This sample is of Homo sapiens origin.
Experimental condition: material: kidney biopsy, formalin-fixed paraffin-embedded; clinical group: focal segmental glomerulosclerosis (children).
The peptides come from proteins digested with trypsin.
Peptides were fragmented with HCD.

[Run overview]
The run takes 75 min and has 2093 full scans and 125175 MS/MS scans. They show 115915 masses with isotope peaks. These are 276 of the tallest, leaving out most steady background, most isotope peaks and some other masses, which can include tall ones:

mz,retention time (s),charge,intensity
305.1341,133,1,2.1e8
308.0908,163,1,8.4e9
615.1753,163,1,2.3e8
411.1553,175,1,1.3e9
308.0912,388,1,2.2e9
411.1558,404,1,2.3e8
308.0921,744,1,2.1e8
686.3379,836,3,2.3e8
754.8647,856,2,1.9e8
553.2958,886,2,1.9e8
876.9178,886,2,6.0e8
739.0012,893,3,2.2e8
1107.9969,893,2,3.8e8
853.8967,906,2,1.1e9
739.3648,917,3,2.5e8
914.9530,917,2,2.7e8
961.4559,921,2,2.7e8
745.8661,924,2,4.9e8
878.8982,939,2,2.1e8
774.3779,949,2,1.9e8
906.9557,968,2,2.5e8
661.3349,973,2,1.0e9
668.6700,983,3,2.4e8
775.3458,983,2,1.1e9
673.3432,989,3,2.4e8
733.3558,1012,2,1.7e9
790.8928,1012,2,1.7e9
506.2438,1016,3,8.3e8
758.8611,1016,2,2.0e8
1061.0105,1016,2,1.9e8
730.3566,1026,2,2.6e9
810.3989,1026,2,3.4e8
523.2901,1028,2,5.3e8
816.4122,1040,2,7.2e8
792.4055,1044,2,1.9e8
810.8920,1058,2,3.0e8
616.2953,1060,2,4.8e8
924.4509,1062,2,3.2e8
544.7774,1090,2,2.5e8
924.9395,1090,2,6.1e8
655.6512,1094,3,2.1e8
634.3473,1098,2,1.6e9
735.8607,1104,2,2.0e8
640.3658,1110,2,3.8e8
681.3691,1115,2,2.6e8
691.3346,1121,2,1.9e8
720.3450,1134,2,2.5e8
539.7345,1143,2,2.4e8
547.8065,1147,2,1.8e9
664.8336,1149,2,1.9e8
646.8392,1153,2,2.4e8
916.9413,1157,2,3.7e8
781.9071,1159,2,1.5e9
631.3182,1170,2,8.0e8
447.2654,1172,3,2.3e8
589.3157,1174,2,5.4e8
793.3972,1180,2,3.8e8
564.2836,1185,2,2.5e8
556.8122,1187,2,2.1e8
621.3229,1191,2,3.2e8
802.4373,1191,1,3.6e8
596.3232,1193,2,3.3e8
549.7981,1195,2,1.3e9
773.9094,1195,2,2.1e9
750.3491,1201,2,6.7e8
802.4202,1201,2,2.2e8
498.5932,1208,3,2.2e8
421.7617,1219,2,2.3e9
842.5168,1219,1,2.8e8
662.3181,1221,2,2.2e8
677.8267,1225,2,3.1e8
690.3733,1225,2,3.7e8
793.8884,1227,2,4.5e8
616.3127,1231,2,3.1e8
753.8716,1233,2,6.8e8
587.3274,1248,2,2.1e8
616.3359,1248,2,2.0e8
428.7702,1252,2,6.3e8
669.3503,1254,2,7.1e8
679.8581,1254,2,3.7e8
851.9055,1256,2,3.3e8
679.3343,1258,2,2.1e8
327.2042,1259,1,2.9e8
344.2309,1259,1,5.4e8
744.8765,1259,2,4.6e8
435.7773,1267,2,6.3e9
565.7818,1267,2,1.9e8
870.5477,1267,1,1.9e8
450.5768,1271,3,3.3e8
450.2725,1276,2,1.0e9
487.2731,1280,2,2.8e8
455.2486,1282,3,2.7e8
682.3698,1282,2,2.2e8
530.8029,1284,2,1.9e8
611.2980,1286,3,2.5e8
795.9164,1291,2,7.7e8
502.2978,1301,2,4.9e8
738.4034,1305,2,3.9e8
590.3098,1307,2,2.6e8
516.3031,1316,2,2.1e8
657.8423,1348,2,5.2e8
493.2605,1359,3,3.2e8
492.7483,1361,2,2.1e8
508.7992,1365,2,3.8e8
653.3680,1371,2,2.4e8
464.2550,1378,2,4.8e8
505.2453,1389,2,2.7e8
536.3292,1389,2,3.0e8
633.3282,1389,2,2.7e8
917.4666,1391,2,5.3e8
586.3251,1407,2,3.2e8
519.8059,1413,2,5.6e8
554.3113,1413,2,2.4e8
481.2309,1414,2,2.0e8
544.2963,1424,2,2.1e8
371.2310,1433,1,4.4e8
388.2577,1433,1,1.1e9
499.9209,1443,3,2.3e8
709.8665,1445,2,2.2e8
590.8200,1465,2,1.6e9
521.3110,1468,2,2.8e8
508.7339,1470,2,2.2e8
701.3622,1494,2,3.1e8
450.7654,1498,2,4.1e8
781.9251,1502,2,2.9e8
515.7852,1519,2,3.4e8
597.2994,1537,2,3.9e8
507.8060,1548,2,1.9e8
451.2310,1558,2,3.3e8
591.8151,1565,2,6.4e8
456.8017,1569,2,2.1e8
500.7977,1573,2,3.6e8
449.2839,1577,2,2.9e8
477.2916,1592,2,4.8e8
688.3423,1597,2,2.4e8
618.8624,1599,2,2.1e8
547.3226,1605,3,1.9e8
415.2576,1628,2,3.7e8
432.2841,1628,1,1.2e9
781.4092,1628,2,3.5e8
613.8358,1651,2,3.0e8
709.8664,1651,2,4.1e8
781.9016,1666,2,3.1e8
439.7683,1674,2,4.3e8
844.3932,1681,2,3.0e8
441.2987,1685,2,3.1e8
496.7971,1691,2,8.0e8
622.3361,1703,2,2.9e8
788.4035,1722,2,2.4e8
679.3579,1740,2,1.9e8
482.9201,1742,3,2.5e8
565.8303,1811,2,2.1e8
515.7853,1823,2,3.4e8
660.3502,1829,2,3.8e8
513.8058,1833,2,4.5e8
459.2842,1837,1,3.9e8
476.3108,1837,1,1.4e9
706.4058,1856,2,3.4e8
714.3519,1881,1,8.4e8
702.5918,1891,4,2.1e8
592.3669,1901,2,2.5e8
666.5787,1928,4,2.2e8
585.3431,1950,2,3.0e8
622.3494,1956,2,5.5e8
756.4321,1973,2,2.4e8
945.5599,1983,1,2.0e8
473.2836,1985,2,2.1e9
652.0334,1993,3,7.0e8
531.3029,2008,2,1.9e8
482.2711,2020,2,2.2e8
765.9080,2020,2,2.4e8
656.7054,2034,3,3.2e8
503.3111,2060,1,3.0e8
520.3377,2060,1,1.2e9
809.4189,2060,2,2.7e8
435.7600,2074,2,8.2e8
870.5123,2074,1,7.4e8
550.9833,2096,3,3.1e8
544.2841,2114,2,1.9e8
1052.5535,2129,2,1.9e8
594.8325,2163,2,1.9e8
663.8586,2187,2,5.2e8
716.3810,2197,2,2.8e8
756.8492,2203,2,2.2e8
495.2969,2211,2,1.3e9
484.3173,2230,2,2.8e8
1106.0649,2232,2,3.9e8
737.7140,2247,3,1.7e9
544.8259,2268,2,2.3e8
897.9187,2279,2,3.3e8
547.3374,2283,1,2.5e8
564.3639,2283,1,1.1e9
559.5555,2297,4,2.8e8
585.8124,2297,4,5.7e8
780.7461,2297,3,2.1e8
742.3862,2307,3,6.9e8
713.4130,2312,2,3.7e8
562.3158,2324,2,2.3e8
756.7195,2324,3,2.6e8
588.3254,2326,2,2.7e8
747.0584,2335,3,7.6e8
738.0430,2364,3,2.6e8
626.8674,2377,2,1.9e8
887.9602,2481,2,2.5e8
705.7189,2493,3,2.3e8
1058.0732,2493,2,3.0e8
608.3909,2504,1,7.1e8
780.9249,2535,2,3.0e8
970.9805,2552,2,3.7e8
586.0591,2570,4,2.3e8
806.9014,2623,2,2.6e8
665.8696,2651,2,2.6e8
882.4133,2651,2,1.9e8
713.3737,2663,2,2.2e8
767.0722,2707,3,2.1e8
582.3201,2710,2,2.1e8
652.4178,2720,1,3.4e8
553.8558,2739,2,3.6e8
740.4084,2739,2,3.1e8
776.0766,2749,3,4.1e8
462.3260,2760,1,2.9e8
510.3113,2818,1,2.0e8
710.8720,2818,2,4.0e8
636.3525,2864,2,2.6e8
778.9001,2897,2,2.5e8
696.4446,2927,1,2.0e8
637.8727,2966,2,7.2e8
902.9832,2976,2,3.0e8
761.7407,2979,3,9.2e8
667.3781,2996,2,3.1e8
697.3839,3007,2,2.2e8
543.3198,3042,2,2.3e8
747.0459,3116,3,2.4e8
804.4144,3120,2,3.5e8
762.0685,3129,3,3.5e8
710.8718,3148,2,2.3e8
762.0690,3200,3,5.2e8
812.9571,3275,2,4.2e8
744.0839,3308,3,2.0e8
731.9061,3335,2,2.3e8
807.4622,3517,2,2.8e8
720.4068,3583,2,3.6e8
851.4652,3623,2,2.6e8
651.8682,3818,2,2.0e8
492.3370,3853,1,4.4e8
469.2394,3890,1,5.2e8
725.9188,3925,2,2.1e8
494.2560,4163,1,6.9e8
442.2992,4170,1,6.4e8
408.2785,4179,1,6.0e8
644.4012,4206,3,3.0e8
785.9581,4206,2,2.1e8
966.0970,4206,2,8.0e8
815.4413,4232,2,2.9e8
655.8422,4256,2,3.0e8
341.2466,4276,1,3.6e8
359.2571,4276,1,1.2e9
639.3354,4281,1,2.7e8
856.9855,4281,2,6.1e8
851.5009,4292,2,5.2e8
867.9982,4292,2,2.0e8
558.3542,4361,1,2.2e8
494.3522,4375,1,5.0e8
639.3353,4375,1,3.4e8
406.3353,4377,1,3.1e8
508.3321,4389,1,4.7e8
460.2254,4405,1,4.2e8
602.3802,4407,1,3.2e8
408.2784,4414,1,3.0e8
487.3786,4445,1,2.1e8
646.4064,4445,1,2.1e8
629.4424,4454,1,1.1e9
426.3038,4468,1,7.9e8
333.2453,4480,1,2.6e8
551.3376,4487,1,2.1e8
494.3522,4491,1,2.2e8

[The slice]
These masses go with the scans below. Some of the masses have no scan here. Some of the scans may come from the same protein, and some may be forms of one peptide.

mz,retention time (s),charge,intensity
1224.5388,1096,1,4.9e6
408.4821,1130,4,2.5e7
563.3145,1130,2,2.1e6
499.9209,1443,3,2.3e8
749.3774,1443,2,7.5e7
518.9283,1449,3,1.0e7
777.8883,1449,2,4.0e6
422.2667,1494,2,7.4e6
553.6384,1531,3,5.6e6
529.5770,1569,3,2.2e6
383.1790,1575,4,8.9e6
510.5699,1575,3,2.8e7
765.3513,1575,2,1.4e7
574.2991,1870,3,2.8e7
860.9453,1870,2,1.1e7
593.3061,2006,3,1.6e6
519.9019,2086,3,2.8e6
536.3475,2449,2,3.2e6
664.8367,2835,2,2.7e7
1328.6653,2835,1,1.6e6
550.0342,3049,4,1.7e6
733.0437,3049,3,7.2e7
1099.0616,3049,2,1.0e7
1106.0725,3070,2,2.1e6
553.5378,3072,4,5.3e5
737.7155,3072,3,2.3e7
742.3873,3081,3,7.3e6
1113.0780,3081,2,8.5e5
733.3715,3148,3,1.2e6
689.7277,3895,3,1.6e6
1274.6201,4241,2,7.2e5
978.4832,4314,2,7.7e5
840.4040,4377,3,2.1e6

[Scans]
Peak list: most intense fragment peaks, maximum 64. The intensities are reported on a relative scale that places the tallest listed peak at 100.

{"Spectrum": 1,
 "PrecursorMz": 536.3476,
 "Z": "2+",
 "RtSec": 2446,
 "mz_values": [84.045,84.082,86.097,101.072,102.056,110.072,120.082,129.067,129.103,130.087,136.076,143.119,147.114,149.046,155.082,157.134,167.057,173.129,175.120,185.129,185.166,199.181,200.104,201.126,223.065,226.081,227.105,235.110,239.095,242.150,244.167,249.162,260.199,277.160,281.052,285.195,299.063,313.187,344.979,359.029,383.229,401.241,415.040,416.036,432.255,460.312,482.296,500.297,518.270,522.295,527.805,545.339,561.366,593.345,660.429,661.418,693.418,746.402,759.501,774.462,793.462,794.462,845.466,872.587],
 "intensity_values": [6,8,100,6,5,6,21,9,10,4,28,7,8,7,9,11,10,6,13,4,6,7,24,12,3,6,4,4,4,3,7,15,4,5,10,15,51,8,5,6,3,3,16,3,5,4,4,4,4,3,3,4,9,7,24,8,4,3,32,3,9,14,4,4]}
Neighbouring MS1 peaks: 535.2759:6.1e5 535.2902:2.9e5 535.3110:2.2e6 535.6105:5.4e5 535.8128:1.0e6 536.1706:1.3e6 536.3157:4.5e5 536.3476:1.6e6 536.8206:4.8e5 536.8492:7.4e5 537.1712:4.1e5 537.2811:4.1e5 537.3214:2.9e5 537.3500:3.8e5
Ion assignments:
147.11,y1
260.20,y2
460.31,y4
561.37,y5
660.43,y6
759.50,y7
872.59,y8
129.07,b2
200.10,b3
313.19,b4
129.10,y1-18
130.09,y1-17
101.07,a2
285.20,a4
242.15,internal GAI
401.24,internal VTSL
84.08,Imm-K-17
86.10,Imm-L/I
Possible identities: {"AGAIVVTSLIK": 0.99}
From: Glutaminase kidney isoform, mitochondrial (GLS, O94925)

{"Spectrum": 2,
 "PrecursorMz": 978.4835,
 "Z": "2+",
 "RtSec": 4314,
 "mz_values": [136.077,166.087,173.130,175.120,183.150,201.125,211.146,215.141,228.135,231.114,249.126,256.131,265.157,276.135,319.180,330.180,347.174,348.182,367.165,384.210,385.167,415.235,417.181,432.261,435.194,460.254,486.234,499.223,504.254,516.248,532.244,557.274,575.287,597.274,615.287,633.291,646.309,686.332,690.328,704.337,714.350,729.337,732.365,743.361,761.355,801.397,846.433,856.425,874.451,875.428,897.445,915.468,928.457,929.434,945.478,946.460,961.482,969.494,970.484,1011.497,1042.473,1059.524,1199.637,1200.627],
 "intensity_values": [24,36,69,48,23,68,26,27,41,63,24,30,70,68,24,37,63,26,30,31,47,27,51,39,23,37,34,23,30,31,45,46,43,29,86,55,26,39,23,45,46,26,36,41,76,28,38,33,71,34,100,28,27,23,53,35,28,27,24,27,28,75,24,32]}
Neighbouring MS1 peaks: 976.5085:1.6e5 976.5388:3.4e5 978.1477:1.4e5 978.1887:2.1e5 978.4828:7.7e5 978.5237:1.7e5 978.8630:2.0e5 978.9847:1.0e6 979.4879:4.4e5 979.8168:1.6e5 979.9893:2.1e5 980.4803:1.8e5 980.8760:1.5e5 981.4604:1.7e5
Ion assignments:
166.09,y1
265.16,y2
897.45,y8
1011.50,y9
276.14,b3
347.17,b4
460.25,b5
575.29,b6
704.34,b7
761.36,b8
874.45,b9
945.48,b10
1059.52,b11
557.27,b6-18
686.33,b7-18
856.43,b9-18
1042.47,b11-17
319.18,a4
432.26,a5
969.49,p-18^2
435.19,internal TDAF
532.24,internal PTDAF
633.29,internal PTDAFT
Possible identities: {"AGFALDEGIANPTDAFTVF": 0.99}
From: Aminoacylase-1 (ACY1, Q03154)

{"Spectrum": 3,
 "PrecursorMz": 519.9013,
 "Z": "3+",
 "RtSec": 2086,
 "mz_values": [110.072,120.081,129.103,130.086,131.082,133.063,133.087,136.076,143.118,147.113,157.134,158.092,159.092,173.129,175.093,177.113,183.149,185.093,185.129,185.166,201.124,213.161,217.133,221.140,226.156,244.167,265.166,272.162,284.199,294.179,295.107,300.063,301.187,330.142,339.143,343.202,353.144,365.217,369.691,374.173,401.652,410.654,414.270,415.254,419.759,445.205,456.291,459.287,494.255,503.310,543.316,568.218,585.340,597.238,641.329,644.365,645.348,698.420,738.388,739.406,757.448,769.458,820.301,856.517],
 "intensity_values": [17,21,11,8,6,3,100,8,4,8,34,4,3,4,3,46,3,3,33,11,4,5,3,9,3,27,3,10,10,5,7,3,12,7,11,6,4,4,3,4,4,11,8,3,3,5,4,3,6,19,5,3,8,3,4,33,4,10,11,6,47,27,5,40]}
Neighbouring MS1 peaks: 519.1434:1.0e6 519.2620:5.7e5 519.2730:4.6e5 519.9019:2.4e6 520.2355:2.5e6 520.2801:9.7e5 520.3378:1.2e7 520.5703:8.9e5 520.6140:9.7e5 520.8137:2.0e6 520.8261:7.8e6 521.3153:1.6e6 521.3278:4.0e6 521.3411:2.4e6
Ion assignments:
147.11,y1
294.18,y2
365.22,y3
494.26,y4
641.33,y5
738.39,y6
369.69,y6^2
295.11,b2
568.22,b4
353.14,b5^2
820.30,b6
410.65,b6^2
597.24,b9^2
129.10,y1-18
130.09,y1-17
401.65,b6-18^2
110.07,Imm-H
120.08,Imm-F
159.09,Imm-W
Possible identities: {"[+27.9949]-EHWSHDPFEAFK": 0.55}
From: Aminoacylase-1 (ACY1, Q03154), if the peptide is right

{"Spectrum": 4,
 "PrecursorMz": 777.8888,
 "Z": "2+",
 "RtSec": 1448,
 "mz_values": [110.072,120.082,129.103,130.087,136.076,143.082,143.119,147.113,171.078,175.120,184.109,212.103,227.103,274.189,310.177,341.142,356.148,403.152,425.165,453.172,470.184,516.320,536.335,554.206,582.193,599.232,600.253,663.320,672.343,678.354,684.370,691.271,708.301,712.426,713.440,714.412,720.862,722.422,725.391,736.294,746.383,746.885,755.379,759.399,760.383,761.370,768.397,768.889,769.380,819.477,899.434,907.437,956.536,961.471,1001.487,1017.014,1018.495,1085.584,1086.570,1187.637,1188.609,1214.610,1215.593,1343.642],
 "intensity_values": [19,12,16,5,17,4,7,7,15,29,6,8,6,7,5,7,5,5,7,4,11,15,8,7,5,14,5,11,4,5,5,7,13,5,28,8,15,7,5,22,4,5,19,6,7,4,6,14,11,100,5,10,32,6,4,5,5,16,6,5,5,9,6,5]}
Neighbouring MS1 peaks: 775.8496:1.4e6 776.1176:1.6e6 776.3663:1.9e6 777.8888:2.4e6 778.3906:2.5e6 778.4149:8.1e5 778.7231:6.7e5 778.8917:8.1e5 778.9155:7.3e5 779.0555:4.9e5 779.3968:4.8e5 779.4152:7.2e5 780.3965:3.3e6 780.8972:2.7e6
Ion assignments:
175.12,y1
722.42,y6
819.48,y7
956.54,y8
1085.58,y9
1214.61,y10
1343.64,y11
672.34,y11^2
720.86,y12^2
212.10,b2
341.14,b3
470.18,b4
599.23,b5
736.29,b6
663.32,y11-18^2
184.11,a2
708.30,a6
768.89,p-18^2
769.38,p-17^2
227.10,internal PE
356.15,internal PEE
110.07,Imm-H
120.08,Imm-F
Possible identities: {"[+57.0215]-GPEEEHPSVTLFR": 0.85}
From: Aminoacylase-1 (ACY1, Q03154)

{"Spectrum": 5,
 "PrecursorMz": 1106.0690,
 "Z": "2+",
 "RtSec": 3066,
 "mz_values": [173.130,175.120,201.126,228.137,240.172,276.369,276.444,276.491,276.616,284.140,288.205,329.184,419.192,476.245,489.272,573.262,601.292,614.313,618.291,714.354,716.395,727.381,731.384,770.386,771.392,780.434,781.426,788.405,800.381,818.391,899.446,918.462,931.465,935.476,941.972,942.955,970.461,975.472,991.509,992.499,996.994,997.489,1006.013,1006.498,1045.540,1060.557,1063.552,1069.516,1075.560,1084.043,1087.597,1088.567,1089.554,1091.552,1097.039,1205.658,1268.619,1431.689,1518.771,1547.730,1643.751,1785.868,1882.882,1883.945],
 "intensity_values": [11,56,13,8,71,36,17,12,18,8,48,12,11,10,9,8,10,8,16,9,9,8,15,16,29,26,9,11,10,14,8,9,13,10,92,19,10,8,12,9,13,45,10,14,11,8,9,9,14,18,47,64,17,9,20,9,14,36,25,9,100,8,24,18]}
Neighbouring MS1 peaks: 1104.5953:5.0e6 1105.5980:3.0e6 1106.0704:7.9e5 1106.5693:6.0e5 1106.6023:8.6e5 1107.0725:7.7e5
Ion assignments:
175.12,y1
476.25,y4
970.46,y8
1069.52,y9
1268.62,y12
1431.69,y13
1643.75,y15
1785.87,y16
941.97,y17^2
1006.01,y18^2
201.13,b2
329.18,b3
780.43,b7
996.99,y18-18^2
997.49,y18-17^2
173.13,a2
1097.04,p-18^2
Possible identities: {"TVQPK[+14.0157]PDYGAAVAFFEETAR": 0.90}
From: Aminoacylase-1 (ACY1, Q03154)

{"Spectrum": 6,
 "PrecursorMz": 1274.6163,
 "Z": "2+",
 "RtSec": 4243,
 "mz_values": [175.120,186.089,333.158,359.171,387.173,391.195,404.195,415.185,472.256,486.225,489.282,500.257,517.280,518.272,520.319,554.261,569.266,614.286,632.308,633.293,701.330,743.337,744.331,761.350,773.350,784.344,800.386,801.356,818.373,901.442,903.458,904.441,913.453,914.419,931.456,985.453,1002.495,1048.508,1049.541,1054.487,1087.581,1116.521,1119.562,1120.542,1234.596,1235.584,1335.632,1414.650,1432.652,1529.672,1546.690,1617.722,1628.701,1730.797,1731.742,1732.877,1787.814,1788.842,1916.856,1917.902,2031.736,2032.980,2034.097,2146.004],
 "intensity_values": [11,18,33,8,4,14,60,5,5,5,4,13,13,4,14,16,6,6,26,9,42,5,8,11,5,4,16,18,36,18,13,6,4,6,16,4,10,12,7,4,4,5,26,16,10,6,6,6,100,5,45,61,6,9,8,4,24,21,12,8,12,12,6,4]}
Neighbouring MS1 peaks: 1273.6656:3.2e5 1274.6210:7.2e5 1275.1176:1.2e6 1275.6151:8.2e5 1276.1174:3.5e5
Ion assignments:
175.12,y1
391.20,y3
554.26,y4
701.33,y5
901.44,y7
1048.51,y8
1119.56,y9
1335.63,y11
186.09,b2
333.16,b3
404.20,b4
517.28,b5
632.31,b6
761.35,b7
818.37,b8
931.46,b9
1002.50,b10
743.34,b7-18
913.45,b9-18
1730.80,b17-18
489.28,a5
903.46,a9
415.19,internal LDEG
633.29,internal PTDAFT
Possible identities: {"[+57.0215]-AGFALDEGIANPTDAFTVFYSER": 0.75}
From: Aminoacylase-1 (ACY1, Q03154), if the peptide is right

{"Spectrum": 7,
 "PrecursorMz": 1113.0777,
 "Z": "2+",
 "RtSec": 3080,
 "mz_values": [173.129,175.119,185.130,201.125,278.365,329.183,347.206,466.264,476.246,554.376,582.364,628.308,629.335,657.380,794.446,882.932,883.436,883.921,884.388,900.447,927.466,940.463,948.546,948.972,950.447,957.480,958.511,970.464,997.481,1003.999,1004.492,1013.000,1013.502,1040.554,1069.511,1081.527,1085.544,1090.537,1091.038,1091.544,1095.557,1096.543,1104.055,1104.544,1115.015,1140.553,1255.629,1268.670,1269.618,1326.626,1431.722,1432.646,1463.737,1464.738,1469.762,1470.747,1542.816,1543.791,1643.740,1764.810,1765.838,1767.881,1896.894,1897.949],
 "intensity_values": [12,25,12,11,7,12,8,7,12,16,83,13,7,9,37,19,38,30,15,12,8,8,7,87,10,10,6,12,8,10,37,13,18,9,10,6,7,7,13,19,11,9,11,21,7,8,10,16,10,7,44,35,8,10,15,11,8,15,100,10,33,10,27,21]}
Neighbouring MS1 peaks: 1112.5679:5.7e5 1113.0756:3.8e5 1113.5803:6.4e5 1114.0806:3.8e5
Compared with scan 5, the neutral mass is about 14.02 Da heavier. Shared peaks include scan 5's b2, b3, y1, y4, y8, y9 and y15. Moved by the same mass, divided by the ion's charge: scan 5's b7 to 794.45, y17^2 to 948.97, y18^2 to 1013.00.
Ion assignments:
175.12,y1
347.21,y3
476.25,y4
970.46,y8
1069.51,y9
1140.55,y10
1643.74,y15
900.45,y16^2
948.97,y17^2
1013.00,y18^2
201.13,b2
329.18,b3
582.36,b5
794.45,b7
1085.54,b10
1004.00,y18-18^2
1004.49,y18-17^2
940.46,b8-17
997.48,b9-17
173.13,a2
1104.06,p-18^2
1104.54,p-17^2
466.26,internal PK[+28.0313]PD
1013.50,y18^2 isotope
Possible identities: {"TVQPK[+28.0313]PDYGAAVAFFEETAR": 0.90}
From: Aminoacylase-1 (ACY1, Q03154)

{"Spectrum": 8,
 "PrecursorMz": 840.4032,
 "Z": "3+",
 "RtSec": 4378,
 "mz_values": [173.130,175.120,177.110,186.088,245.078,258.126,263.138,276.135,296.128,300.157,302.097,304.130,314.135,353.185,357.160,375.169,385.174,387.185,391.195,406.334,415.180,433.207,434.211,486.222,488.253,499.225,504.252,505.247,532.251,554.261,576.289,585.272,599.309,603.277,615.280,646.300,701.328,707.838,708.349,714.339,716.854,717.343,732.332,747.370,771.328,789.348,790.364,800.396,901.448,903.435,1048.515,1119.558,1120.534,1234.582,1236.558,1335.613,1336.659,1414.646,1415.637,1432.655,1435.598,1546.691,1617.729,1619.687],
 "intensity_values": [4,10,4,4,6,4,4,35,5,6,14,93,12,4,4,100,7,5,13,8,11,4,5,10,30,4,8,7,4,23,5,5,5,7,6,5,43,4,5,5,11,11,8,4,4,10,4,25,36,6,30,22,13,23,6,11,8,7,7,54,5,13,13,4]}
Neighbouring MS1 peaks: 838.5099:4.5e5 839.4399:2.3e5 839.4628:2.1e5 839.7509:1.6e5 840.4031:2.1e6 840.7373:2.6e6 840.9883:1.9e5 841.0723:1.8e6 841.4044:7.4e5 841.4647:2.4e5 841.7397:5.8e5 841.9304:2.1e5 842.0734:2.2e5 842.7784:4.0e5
Ion assignments:
175.12,y1
391.20,y3
554.26,y4
701.33,y5
800.40,y6
901.45,y7
1048.52,y8
1119.56,y9
1234.58,y10
1335.61,y11
716.85,y12^2
304.13,b3
375.17,b4
488.25,b5
603.28,b6
732.33,b7
789.35,b8
1415.64,y12-17
707.84,y12-18^2
357.16,b4-18
585.27,b6-18
771.33,b8-18
276.14,a3
186.09,internal AN
245.08,internal DE
296.13,internal PTD-18
300.16,internal ALD
302.10,internal DEG
314.14,internal PTD
385.17,internal PTDA
Possible identities: {"[+27.9949]-AGFALDEGIANPTDAFTVFYSER": 0.90}
From: Aminoacylase-1 (ACY1, Q03154)

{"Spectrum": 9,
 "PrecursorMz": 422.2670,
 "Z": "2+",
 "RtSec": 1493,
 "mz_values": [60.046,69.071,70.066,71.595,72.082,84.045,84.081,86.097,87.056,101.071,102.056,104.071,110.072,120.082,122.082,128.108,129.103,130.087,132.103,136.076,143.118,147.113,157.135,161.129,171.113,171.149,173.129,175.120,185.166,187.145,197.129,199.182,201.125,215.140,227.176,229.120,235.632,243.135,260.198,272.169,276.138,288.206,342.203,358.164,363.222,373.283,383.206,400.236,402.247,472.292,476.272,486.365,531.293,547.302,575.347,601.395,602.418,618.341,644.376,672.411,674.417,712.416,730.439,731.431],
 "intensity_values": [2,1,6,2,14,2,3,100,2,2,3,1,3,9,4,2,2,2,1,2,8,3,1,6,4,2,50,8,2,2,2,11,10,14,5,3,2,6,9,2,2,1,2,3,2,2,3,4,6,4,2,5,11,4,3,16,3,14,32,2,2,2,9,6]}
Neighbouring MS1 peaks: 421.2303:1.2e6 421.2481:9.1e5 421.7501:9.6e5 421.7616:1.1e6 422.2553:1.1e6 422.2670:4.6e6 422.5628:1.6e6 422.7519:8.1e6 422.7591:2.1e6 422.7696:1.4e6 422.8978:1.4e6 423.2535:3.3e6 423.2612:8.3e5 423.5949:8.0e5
Ion assignments:
147.11,y1
260.20,y2
373.28,y3
486.37,y4
601.40,y5
730.44,y6
243.14,b2
358.16,b3
129.10,y1-18
130.09,y1-17
215.14,a2
342.20,internal DLL
84.05,Imm-E-18
84.08,Imm-K-17
86.10,Imm-L/I
102.06,Imm-E
Possible identities: {"LEDLLLK": 0.98}
From: Isoform 2 of Scinderin (SCIN, Q9Y6U3-2) (or a close relative)

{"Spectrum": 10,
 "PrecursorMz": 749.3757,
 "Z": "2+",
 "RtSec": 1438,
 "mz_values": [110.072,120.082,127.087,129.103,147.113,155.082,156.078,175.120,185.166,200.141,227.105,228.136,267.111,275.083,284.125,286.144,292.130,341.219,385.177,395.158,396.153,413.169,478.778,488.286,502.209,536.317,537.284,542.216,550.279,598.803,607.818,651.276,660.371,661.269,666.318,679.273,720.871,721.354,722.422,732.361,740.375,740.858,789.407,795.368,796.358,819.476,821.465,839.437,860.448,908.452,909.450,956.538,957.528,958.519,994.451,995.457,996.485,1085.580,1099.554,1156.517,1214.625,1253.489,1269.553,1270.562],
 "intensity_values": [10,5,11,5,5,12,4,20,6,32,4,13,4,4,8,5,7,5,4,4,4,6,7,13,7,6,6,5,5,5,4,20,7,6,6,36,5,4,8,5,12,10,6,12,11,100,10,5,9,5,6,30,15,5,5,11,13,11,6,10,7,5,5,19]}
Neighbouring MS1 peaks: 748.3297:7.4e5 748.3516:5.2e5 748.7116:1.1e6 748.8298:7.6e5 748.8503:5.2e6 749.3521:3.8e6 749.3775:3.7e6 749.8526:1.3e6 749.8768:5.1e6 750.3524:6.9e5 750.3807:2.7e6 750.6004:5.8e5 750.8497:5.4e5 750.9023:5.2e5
Compared with scan 4, the neutral mass is about 57.03 Da lighter. The peaks in common include that scan's y1, y6, y7, y8, y9, y10 and y12^2. Moved by the same mass: that scan's b2 to 155.08, b4 to 413.17, b5 to 542.22, b6 to 679.27.
Ion assignments:
175.12,y1
536.32,y4
722.42,y6
819.48,y7
956.54,y8
478.78,y8^2
1085.58,y9
1214.63,y10
607.82,y10^2
720.87,y12^2
155.08,b2
284.13,b3
413.17,b4
542.22,b5
679.27,b6
598.80,y10-18^2
395.16,b4-18
661.27,b6-18
127.09,a2
385.18,a4
651.28,a6
740.38,p-18^2
740.86,p-17^2
227.11,internal PE
267.11,internal EH
396.15,internal EEH
110.07,Imm-H
120.08,Imm-F
Possible identities: {"GPEEEHPSVTLFR": 0.99}
From: Aminoacylase-1 (ACY1, Q03154)
Probable co-eluting peptide: NINC[+57.0215]SIEESFQR [z=2] - b2 228.14, b4 502.21, y4 537.28, y6 795.37, y7 908.45, y10 1269.55

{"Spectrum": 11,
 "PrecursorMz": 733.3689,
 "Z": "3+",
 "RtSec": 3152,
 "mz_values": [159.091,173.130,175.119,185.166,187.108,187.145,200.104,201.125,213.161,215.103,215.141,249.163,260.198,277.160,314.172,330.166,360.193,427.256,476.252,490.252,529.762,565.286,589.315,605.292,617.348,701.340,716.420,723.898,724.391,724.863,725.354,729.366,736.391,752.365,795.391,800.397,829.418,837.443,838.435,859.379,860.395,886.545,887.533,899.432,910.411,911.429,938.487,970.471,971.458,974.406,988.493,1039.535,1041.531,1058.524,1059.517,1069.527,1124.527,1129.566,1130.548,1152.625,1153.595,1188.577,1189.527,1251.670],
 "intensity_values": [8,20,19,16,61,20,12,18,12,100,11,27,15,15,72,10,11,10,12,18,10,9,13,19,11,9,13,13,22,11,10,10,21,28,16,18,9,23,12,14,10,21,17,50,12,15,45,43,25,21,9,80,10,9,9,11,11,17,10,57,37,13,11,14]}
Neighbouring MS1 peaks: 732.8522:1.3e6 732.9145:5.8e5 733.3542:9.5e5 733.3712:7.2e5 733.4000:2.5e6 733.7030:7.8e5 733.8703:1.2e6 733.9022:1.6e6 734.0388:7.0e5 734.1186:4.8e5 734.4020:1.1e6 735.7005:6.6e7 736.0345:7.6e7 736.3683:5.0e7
Relative to scan 5, this peptide measures about 13.04 Da lighter. The peaks in common include scan 5's b2, y1, y4, y8 and y9.
Ion assignments:
175.12,y1
476.25,y4
605.29,y5
752.37,y6
899.43,y7
970.47,y8
1069.53,y9
201.13,b2
330.17,b3
1058.52,b10
529.76,b10^2
1129.57,b11
565.29,b11^2
173.13,a2
200.10,internal GAA
Possible identities: {"TVQ[+0.9840]PKPDYGAAVAFFEETAR": 0.95}
From: Aminoacylase-1 (ACY1, Q03154)

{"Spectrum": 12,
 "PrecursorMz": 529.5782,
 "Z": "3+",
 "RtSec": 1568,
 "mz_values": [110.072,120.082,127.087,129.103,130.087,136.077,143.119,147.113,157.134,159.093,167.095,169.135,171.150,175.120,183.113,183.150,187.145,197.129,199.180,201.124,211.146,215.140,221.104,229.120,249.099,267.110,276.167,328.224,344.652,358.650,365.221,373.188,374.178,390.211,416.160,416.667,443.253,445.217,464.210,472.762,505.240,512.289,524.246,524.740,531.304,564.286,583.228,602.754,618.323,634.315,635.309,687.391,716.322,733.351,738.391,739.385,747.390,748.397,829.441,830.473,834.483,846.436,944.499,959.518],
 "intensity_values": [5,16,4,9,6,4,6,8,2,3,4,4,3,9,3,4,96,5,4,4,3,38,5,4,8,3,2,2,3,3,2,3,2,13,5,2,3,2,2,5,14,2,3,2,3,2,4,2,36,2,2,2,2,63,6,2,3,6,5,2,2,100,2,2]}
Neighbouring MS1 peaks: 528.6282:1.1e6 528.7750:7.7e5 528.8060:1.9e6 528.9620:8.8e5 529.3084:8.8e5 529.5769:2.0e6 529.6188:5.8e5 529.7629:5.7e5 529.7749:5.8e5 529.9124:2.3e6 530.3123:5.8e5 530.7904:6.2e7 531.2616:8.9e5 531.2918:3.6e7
Ion assignments:
147.11,y1
365.22,y3
183.11,y3^2
738.39,y6
524.25,y8^2
267.11,b2
129.10,y1-18
130.09,y1-17
249.10,b2-18
358.65,b5-18^2
416.16,b6-18^2
110.07,Imm-H
120.08,Imm-F
159.09,Imm-W
Possible identities: {"EHWSH[+57.0215]DPFEAFK": 0.35}
From: Aminoacylase-1 (ACY1, Q03154), if the peptide is right

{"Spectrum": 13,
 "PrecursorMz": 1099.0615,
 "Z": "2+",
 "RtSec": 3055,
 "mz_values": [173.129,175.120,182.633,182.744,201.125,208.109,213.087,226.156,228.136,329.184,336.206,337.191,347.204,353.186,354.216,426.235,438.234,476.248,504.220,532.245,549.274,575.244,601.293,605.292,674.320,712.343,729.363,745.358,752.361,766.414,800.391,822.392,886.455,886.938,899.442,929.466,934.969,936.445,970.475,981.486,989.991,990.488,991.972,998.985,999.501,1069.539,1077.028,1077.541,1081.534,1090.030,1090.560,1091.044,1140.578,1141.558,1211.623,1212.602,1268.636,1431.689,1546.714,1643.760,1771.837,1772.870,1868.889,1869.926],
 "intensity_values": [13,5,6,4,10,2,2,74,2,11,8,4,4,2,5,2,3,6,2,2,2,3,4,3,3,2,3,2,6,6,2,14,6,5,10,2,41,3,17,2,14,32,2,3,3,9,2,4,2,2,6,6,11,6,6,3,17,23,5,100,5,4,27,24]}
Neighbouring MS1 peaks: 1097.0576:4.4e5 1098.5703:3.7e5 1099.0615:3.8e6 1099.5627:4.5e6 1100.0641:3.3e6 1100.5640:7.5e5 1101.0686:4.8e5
Relative to scan 11, this peptide measures about 0.98 Da lighter. Recurring here: scan 11's b2, y1, y4, y5, y6, y7, y8 and y9. Moved by the same mass: scan 11's b3 to 329.18.
Ion assignments:
175.12,y1
347.20,y3
476.25,y4
605.29,y5
752.36,y6
899.44,y7
970.48,y8
1069.54,y9
1140.58,y10
1211.62,y11
1268.64,y12
1431.69,y13
1546.71,y14
1643.76,y15
822.39,y15^2
934.97,y17^2
998.99,y18^2
201.13,b2
329.18,b3
426.24,b4
766.41,b7
929.47,b8
989.99,y18-18^2
990.49,y18-17^2
173.13,a2
1090.03,p-18^2
213.09,internal PD
226.16,internal PK
228.14,internal VQ
354.22,internal QPK
438.23,internal PKPD
Possible identities: {"TVQPKPDYGAAVAFFEETAR": 0.99}
From: Aminoacylase-1 (ACY1, Q03154)

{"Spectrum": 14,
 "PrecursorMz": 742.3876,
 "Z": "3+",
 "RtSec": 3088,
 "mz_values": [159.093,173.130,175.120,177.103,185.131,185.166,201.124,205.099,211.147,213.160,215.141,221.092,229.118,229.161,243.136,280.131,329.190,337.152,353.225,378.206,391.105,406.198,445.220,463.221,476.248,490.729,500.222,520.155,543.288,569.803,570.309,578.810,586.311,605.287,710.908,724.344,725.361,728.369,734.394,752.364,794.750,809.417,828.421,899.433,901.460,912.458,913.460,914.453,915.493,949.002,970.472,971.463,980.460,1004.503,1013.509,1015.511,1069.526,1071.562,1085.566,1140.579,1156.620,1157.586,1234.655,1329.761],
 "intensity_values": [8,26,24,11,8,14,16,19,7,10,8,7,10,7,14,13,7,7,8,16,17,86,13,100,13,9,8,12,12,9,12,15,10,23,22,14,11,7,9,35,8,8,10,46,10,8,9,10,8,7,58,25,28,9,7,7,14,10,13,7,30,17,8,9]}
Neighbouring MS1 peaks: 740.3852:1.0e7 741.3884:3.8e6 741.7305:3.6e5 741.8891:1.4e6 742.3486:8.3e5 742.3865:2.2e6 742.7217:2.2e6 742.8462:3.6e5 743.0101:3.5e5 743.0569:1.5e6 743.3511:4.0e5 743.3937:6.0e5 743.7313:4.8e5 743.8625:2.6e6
Ion assignments:
175.12,y1
476.25,y4
605.29,y5
752.36,y6
899.43,y7
970.47,y8
1069.53,y9
1140.58,y10
949.00,y17^2
201.12,b2
1085.57,b10
543.29,b10^2
1156.62,b11
578.81,b11^2
329.19,y3-18
1004.50,y18-17^2
569.80,b11-18^2
173.13,a2
570.31,b11-18^2 isotope
Possible identities: {"TVQPK[+28.0313]PDYGAAVAFFEETAR": 0.35}
From: Aminoacylase-1 (ACY1, Q03154), if the peptide is right

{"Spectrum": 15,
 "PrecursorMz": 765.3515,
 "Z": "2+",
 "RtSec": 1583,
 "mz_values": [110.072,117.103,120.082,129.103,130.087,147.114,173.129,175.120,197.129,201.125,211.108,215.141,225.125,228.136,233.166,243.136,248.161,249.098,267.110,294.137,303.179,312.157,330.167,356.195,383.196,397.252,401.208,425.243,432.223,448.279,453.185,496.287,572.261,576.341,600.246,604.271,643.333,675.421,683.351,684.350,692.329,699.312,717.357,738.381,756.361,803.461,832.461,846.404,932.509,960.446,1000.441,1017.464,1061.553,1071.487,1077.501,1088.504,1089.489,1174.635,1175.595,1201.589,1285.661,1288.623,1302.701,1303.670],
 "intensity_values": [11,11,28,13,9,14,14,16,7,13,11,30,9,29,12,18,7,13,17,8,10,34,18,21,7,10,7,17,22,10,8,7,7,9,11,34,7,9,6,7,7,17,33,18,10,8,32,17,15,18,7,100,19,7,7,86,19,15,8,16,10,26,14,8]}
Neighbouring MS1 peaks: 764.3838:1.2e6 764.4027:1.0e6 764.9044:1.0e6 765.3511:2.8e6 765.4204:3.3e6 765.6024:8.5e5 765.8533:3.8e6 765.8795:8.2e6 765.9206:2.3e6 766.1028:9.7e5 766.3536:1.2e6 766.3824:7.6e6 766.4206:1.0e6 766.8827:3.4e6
Ion assignments:
147.11,y1
738.38,y6
1077.50,y9
267.11,b2
453.19,b3
129.10,y1-18
130.09,y1-17
249.10,b2-18
110.07,Imm-H
120.08,Imm-F
Possible identities: {"EHWSHDPFEAFK": 0.90}
From: Aminoacylase-1 (ACY1, Q03154)
Probable co-eluting peptide: ELSLAGNELGDEGAR [z=2] - y1 175.12, b2 243.14, y3 303.18, b3 330.17, y4 432.22, y6 604.27, y7 717.36, y10 1017.46, y11 1088.50, y12 1201.59

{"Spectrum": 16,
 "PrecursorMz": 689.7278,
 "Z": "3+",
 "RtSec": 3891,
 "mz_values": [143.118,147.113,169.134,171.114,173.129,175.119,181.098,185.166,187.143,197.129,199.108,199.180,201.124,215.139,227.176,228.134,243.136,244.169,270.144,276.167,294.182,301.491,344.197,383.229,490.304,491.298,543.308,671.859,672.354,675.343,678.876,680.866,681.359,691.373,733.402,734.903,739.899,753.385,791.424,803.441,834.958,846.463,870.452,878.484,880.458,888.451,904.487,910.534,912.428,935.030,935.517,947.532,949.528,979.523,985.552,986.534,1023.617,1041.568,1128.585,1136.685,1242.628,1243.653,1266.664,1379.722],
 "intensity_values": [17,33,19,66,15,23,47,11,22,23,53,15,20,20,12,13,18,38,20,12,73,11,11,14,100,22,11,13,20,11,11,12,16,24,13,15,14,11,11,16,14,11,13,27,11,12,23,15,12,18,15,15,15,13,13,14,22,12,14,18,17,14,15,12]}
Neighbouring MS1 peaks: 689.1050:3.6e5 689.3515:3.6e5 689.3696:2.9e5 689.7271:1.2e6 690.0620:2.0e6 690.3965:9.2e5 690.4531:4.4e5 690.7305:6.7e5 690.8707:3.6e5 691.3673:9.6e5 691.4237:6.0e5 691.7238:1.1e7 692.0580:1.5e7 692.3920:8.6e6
Ion assignments:
147.11,y1
294.18,y2
197.13,y3^2
490.30,y4
1041.57,y9
1242.63,y11
734.90,y13^2
834.96,y15^2
878.48,y16^2
935.03,y17^2
985.55,y18^2
199.11,b2
1379.72,b13
739.90,b14^2
181.10,b2-18
681.36,b13-18^2
171.11,a2
173.13,internal LS-28
187.14,internal TL-28
199.18,internal IL-28
201.12,internal LS
215.14,internal TL
227.18,internal IL
228.13,internal LN
344.20,internal PVF
Possible identities: {"PTLSSILLNSHTDVVPVFK": 0.99}
From: Aminoacylase-1 (ACY1, Q03154)

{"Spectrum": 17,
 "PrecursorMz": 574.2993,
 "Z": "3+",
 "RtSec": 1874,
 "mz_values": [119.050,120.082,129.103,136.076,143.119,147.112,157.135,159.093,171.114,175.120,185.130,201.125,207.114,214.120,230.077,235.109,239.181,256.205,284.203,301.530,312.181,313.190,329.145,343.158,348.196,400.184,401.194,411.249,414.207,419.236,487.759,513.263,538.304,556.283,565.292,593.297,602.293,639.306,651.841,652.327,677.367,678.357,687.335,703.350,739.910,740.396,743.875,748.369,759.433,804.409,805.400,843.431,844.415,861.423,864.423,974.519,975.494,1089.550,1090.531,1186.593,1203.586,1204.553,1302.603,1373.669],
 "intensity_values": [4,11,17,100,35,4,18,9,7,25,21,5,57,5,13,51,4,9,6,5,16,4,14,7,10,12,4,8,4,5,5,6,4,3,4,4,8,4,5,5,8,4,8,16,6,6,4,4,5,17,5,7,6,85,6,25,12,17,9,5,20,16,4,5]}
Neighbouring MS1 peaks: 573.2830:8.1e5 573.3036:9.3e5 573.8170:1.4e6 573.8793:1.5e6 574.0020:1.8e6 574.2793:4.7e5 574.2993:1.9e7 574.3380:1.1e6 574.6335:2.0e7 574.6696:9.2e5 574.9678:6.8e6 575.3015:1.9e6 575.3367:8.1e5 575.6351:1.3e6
Ion assignments:
175.12,y1
312.18,y2
411.25,y3
703.35,y5
804.41,y6
861.42,y7
974.52,y8
487.76,y8^2
1089.55,y9
1203.59,y10
602.29,y10^2
651.84,y11^2
1373.67,y12
687.34,y12^2
743.88,y13^2
235.11,b2
348.20,b3
419.24,b4
844.42,y7-17
593.30,y10-18^2
843.43,b8-17
207.11,a2
143.12,internal AV-28
157.14,internal AI-28
171.11,internal AV
185.13,internal AI
214.12,internal VN
230.08,internal ND
329.15,internal VND
400.18,internal AVND
136.08,Imm-Y
Possible identities: {"YAIAVNDLGTEYVHR": 0.99}
From: Glutaminase kidney isoform, mitochondrial (GLS, O94925)

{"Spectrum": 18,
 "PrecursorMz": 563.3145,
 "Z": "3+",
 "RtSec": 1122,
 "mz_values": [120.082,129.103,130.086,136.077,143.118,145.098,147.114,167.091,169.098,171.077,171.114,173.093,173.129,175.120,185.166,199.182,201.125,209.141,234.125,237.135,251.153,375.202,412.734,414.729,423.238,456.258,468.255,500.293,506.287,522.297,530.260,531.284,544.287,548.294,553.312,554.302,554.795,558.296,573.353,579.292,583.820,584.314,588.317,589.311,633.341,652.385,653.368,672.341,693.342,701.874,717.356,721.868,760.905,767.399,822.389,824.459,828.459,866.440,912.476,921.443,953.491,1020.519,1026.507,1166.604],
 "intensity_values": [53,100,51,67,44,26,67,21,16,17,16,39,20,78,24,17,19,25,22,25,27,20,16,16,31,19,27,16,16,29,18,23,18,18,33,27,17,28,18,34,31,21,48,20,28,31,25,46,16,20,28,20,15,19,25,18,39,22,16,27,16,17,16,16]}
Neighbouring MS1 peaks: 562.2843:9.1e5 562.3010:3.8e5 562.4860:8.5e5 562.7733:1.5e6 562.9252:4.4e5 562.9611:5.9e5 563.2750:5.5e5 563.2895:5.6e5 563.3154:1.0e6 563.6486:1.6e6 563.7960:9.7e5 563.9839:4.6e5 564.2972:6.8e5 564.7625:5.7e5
Ion assignments:
147.11,y1
173.13,y3^2
573.35,y5
824.46,y7
412.73,y7^2
953.49,y8
548.29,y10^2
1166.60,y11
583.82,y11^2
633.34,y12^2
701.87,y13^2
173.09,b2
423.24,b4
522.30,b5
672.34,b13^2
721.87,b14^2
129.10,y1-18
130.09,y1-17
468.26,y8-18^2
145.10,a2
Possible identities: {"TALHVAAAEGH[+57.0215]VEVVK": 0.70}
From: Glutaminase kidney isoform, mitochondrial (GLS, O94925), if the peptide is right

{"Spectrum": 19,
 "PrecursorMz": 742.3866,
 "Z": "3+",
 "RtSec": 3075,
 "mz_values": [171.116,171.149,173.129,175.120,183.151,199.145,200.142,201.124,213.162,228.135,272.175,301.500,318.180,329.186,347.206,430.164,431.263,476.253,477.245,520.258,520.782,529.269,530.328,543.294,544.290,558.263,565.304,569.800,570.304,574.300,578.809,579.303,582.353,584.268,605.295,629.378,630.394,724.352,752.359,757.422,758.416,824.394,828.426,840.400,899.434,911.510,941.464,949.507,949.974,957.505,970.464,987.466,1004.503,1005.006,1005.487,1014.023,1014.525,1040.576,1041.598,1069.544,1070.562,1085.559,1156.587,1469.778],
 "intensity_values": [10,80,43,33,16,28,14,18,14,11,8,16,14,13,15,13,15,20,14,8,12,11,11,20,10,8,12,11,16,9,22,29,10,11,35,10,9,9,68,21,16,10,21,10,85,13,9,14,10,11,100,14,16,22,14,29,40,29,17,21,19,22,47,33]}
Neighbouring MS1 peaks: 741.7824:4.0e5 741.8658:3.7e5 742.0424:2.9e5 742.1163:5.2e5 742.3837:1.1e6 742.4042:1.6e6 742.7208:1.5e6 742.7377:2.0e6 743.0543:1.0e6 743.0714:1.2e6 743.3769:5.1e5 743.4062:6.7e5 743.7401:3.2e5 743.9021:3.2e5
Same neutral mass as scan 7, at another charge and at about the same time. Shared peaks include scan 7's b2, b3, b5, b10, y1, y3, y4 and y8.
Ion assignments:
175.12,y1
347.21,y3
476.25,y4
605.30,y5
752.36,y6
899.43,y7
970.46,y8
1069.54,y9
201.12,b2
329.19,b3
582.35,b5
957.51,b8
1014.53,b9
1085.56,b10
543.29,b10^2
1156.59,b11
578.81,b11^2
1004.50,y18-17^2
569.80,b11-18^2
570.30,b11-17^2
173.13,a2
200.14,internal VQ-28
228.14,internal VQ
1005.01,y18-17^2 isotope
Possible identities: {"TVQPK[+28.0313]PDYGAAVAFFEETAR": 0.80}
From: Aminoacylase-1 (ACY1, Q03154), if the peptide is right

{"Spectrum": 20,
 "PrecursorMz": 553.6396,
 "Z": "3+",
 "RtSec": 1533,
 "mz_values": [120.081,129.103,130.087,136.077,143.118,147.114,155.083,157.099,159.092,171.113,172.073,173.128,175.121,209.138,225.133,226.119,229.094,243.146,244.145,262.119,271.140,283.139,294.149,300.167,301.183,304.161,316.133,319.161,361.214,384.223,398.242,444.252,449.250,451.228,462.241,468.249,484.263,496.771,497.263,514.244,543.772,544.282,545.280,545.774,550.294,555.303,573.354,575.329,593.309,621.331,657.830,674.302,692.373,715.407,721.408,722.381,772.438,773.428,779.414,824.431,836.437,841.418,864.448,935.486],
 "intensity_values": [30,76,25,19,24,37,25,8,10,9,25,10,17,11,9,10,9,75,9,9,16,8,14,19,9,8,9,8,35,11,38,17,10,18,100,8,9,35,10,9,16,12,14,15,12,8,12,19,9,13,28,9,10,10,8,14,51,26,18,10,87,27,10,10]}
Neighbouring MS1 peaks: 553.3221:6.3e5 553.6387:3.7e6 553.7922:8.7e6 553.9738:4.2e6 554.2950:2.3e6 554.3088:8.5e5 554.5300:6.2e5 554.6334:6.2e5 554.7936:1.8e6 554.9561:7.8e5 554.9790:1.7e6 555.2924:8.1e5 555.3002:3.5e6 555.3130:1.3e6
Ion assignments:
147.11,y1
173.13,y3^2
573.35,y5
384.22,y7^2
484.26,y9^2
555.30,y11^2
451.23,b4
226.12,b4^2
550.29,b5
621.33,b6
692.37,b7
543.77,b11^2
593.31,b12^2
657.83,b13^2
129.10,y1-18
130.09,y1-17
721.41,y14-17^2
Possible identities: {"[+27.9949]-TALHVAAAEGHVEVVK": 0.40}
From: Glutaminase kidney isoform, mitochondrial (GLS, O94925), if the peptide is right

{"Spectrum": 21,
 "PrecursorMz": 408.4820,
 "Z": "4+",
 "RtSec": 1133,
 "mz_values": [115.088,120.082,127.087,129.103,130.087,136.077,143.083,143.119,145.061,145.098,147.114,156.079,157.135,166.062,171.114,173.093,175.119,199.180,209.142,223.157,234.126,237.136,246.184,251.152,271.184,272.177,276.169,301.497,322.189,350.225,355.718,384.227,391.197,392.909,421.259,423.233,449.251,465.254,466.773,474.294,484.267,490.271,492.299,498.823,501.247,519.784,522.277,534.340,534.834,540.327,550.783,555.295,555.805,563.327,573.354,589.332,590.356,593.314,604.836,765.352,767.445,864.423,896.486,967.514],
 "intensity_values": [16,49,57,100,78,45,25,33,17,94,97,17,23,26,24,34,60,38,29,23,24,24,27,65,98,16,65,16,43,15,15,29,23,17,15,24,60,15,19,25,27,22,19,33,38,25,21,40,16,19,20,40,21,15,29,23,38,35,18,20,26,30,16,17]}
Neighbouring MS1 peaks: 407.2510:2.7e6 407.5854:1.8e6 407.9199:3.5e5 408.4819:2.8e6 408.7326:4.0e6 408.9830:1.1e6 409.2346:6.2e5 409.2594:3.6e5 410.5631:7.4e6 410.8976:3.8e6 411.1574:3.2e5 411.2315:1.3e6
Ion assignments:
147.11,y1
246.18,y2
474.29,y4
573.35,y5
355.72,y6^2
767.45,y7
384.23,y7^2
896.49,y8
967.51,y9
484.27,y9^2
519.78,y10^2
555.30,y11^2
604.84,y12^2
449.25,y13^3
173.09,b2
423.23,b4
129.10,y1-18
130.09,y1-17
145.10,a2
322.19,internal ALH
421.26,internal ALHV
Possible identities: {"TALHVAAAEGHVEVVK": 0.99}
From: Glutaminase kidney isoform, mitochondrial (GLS, O94925)

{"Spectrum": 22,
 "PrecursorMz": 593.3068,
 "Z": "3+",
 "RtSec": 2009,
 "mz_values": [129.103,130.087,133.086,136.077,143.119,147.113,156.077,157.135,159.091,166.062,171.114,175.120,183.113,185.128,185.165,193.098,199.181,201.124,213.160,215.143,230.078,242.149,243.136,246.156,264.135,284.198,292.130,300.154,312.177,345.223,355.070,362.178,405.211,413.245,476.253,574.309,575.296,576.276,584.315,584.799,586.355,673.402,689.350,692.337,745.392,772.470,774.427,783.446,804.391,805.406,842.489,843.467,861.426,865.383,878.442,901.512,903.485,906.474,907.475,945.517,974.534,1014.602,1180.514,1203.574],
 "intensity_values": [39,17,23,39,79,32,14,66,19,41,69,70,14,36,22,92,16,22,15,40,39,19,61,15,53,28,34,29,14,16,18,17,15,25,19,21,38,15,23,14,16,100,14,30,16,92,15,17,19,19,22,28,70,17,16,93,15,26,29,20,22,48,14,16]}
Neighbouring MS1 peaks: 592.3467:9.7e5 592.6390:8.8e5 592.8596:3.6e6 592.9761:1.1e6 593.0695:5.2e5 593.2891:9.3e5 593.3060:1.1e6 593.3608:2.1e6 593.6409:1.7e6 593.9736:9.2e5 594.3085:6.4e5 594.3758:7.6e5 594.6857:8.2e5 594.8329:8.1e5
Compared with scan 17, this peptide measures about 57.02 Da heavier. Recurring here: that scan's y1, y2, y7 and y10. Moved by the same mass: that scan's b2 to 292.13, b3 to 405.21, b4 to 476.25.
Ion assignments:
175.12,y1
312.18,y2
574.31,y4
861.43,y7
1203.57,y10
292.13,b2
405.21,b3
476.25,b4
689.35,b6
804.39,b7
193.10,a1
264.14,a2
284.20,internal IAV
136.08,Imm-Y
Possible identities: {"[+57.0215]-YAIAVNDLGTEYVHR": 0.70}
From: Glutaminase kidney isoform, mitochondrial (GLS, O94925), if the peptide is right

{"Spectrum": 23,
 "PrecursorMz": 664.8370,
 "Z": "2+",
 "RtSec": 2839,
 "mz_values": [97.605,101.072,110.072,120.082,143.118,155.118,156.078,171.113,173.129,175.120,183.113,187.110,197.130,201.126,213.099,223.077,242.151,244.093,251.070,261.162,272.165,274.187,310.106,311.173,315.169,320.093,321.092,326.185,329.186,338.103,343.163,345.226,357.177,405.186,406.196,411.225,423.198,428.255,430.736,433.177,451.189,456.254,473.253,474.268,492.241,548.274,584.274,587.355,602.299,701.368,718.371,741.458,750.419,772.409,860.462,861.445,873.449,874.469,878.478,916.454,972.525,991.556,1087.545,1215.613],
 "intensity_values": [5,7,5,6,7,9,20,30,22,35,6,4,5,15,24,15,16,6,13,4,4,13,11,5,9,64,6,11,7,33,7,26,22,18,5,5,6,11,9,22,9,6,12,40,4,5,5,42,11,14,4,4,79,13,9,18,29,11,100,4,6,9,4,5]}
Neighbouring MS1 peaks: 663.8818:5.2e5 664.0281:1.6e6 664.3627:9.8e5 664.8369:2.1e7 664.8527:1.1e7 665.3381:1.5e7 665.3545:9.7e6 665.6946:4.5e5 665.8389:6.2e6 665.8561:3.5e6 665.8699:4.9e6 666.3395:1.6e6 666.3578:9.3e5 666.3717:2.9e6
Ion assignments:
175.12,y1
274.19,y2
345.23,y3
474.27,y4
587.36,y5
750.42,y6
878.48,y7
991.56,y8
251.07,b2
338.10,b3
451.19,b4
860.46,y7-18
861.45,y7-17
430.74,y7-18^2
320.09,b3-18
433.18,b4-18
223.08,a2
310.11,a3
143.12,internal AV-28
171.11,internal AV
173.13,internal SI-28
183.11,internal SI-18
187.11,internal VS
201.13,internal SI
242.15,internal IQ
311.17,internal SIQ-18
329.19,internal SIQ
406.20,internal YLE
428.26,internal VSIQ
101.07,Imm-Q
Possible identities: {"C[+47.9847]VSIQYLEAVR": 0.85}
From: Aminoacylase-1 (ACY1, Q03154)

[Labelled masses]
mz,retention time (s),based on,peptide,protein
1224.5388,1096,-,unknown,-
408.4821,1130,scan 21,TALHVAAAEGHVEVVK,GLS
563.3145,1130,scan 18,TALHVAAAEGH[+57.0215]VEVVK (uncertain),"GLS, if the peptide is right"
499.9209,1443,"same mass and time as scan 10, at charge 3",GPEEEHPSVTLFR,ACY1
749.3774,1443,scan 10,GPEEEHPSVTLFR,ACY1
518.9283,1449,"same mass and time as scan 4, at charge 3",[+57.0215]-GPEEEHPSVTLFR,ACY1
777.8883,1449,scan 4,[+57.0215]-GPEEEHPSVTLFR,ACY1
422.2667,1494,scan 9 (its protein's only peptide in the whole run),LEDLLLK,SCIN (or a close relative) (rests on one peptide)
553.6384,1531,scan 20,[+27.9949]-TALHVAAAEGHVEVVK (only a guess),"GLS, if the peptide is right"
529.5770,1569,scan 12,EHWSH[+57.0215]DPFEAFK (only a guess),"ACY1, if the peptide is right"
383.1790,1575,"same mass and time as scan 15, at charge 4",EHWSHDPFEAFK,ACY1
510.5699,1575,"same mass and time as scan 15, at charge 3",EHWSHDPFEAFK,ACY1
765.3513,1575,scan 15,EHWSHDPFEAFK,ACY1
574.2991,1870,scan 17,YAIAVNDLGTEYVHR,GLS
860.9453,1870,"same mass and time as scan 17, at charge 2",YAIAVNDLGTEYVHR,GLS
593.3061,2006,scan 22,[+57.0215]-YAIAVNDLGTEYVHR (uncertain),"GLS, if the peptide is right"
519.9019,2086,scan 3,[+27.9949]-EHWSHDPFEAFK (uncertain),"ACY1, if the peptide is right"
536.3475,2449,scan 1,AGAIVVTSLIK,GLS
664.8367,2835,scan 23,C[+47.9847]VSIQYLEAVR,ACY1
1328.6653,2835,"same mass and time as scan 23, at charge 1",C[+47.9847]VSIQYLEAVR,ACY1
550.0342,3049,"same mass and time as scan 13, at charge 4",TVQPKPDYGAAVAFFEETAR,ACY1
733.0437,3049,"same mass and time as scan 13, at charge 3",TVQPKPDYGAAVAFFEETAR,ACY1
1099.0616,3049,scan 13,TVQPKPDYGAAVAFFEETAR,ACY1
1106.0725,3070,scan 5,TVQPK[+14.0157]PDYGAAVAFFEETAR,ACY1
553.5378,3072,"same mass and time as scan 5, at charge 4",TVQPK[+14.0157]PDYGAAVAFFEETAR,ACY1
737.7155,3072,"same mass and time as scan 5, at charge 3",TVQPK[+14.0157]PDYGAAVAFFEETAR,ACY1
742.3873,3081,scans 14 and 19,TVQPK[+28.0313]PDYGAAVAFFEETAR (uncertain),"ACY1, if the peptide is right"
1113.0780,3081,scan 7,TVQPK[+28.0313]PDYGAAVAFFEETAR,ACY1
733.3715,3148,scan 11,TVQ[+0.9840]PKPDYGAAVAFFEETAR,ACY1
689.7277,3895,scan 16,PTLSSILLNSHTDVVPVFK,ACY1
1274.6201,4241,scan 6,[+57.0215]-AGFALDEGIANPTDAFTVFYSER (uncertain),"ACY1, if the peptide is right"
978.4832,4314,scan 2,AGFALDEGIANPTDAFTVF,ACY1
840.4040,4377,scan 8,[+27.9949]-AGFALDEGIANPTDAFTVFYSER,ACY1

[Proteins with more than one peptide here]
- Scans 1, 17 and 21: 3 peptides of Glutaminase kidney isoform, mitochondrial (GLS, O94925). These scans cover residues 293-307, 336-346 and 588-603 of its 669 residues. Scans 18, 20 and 22 may belong here too.
- Scans 2, 4, 5, 7, 8, 10, 11, 13, 15, 16 and 23: 7 peptides of Aminoacylase-1 (ACY1, Q03154). These scans cover residues 5-17, 24-43, 70-100, 116-126 and 169-191 of its 408 residues. Scans 3, 6, 12, 14 and 19 may belong here too.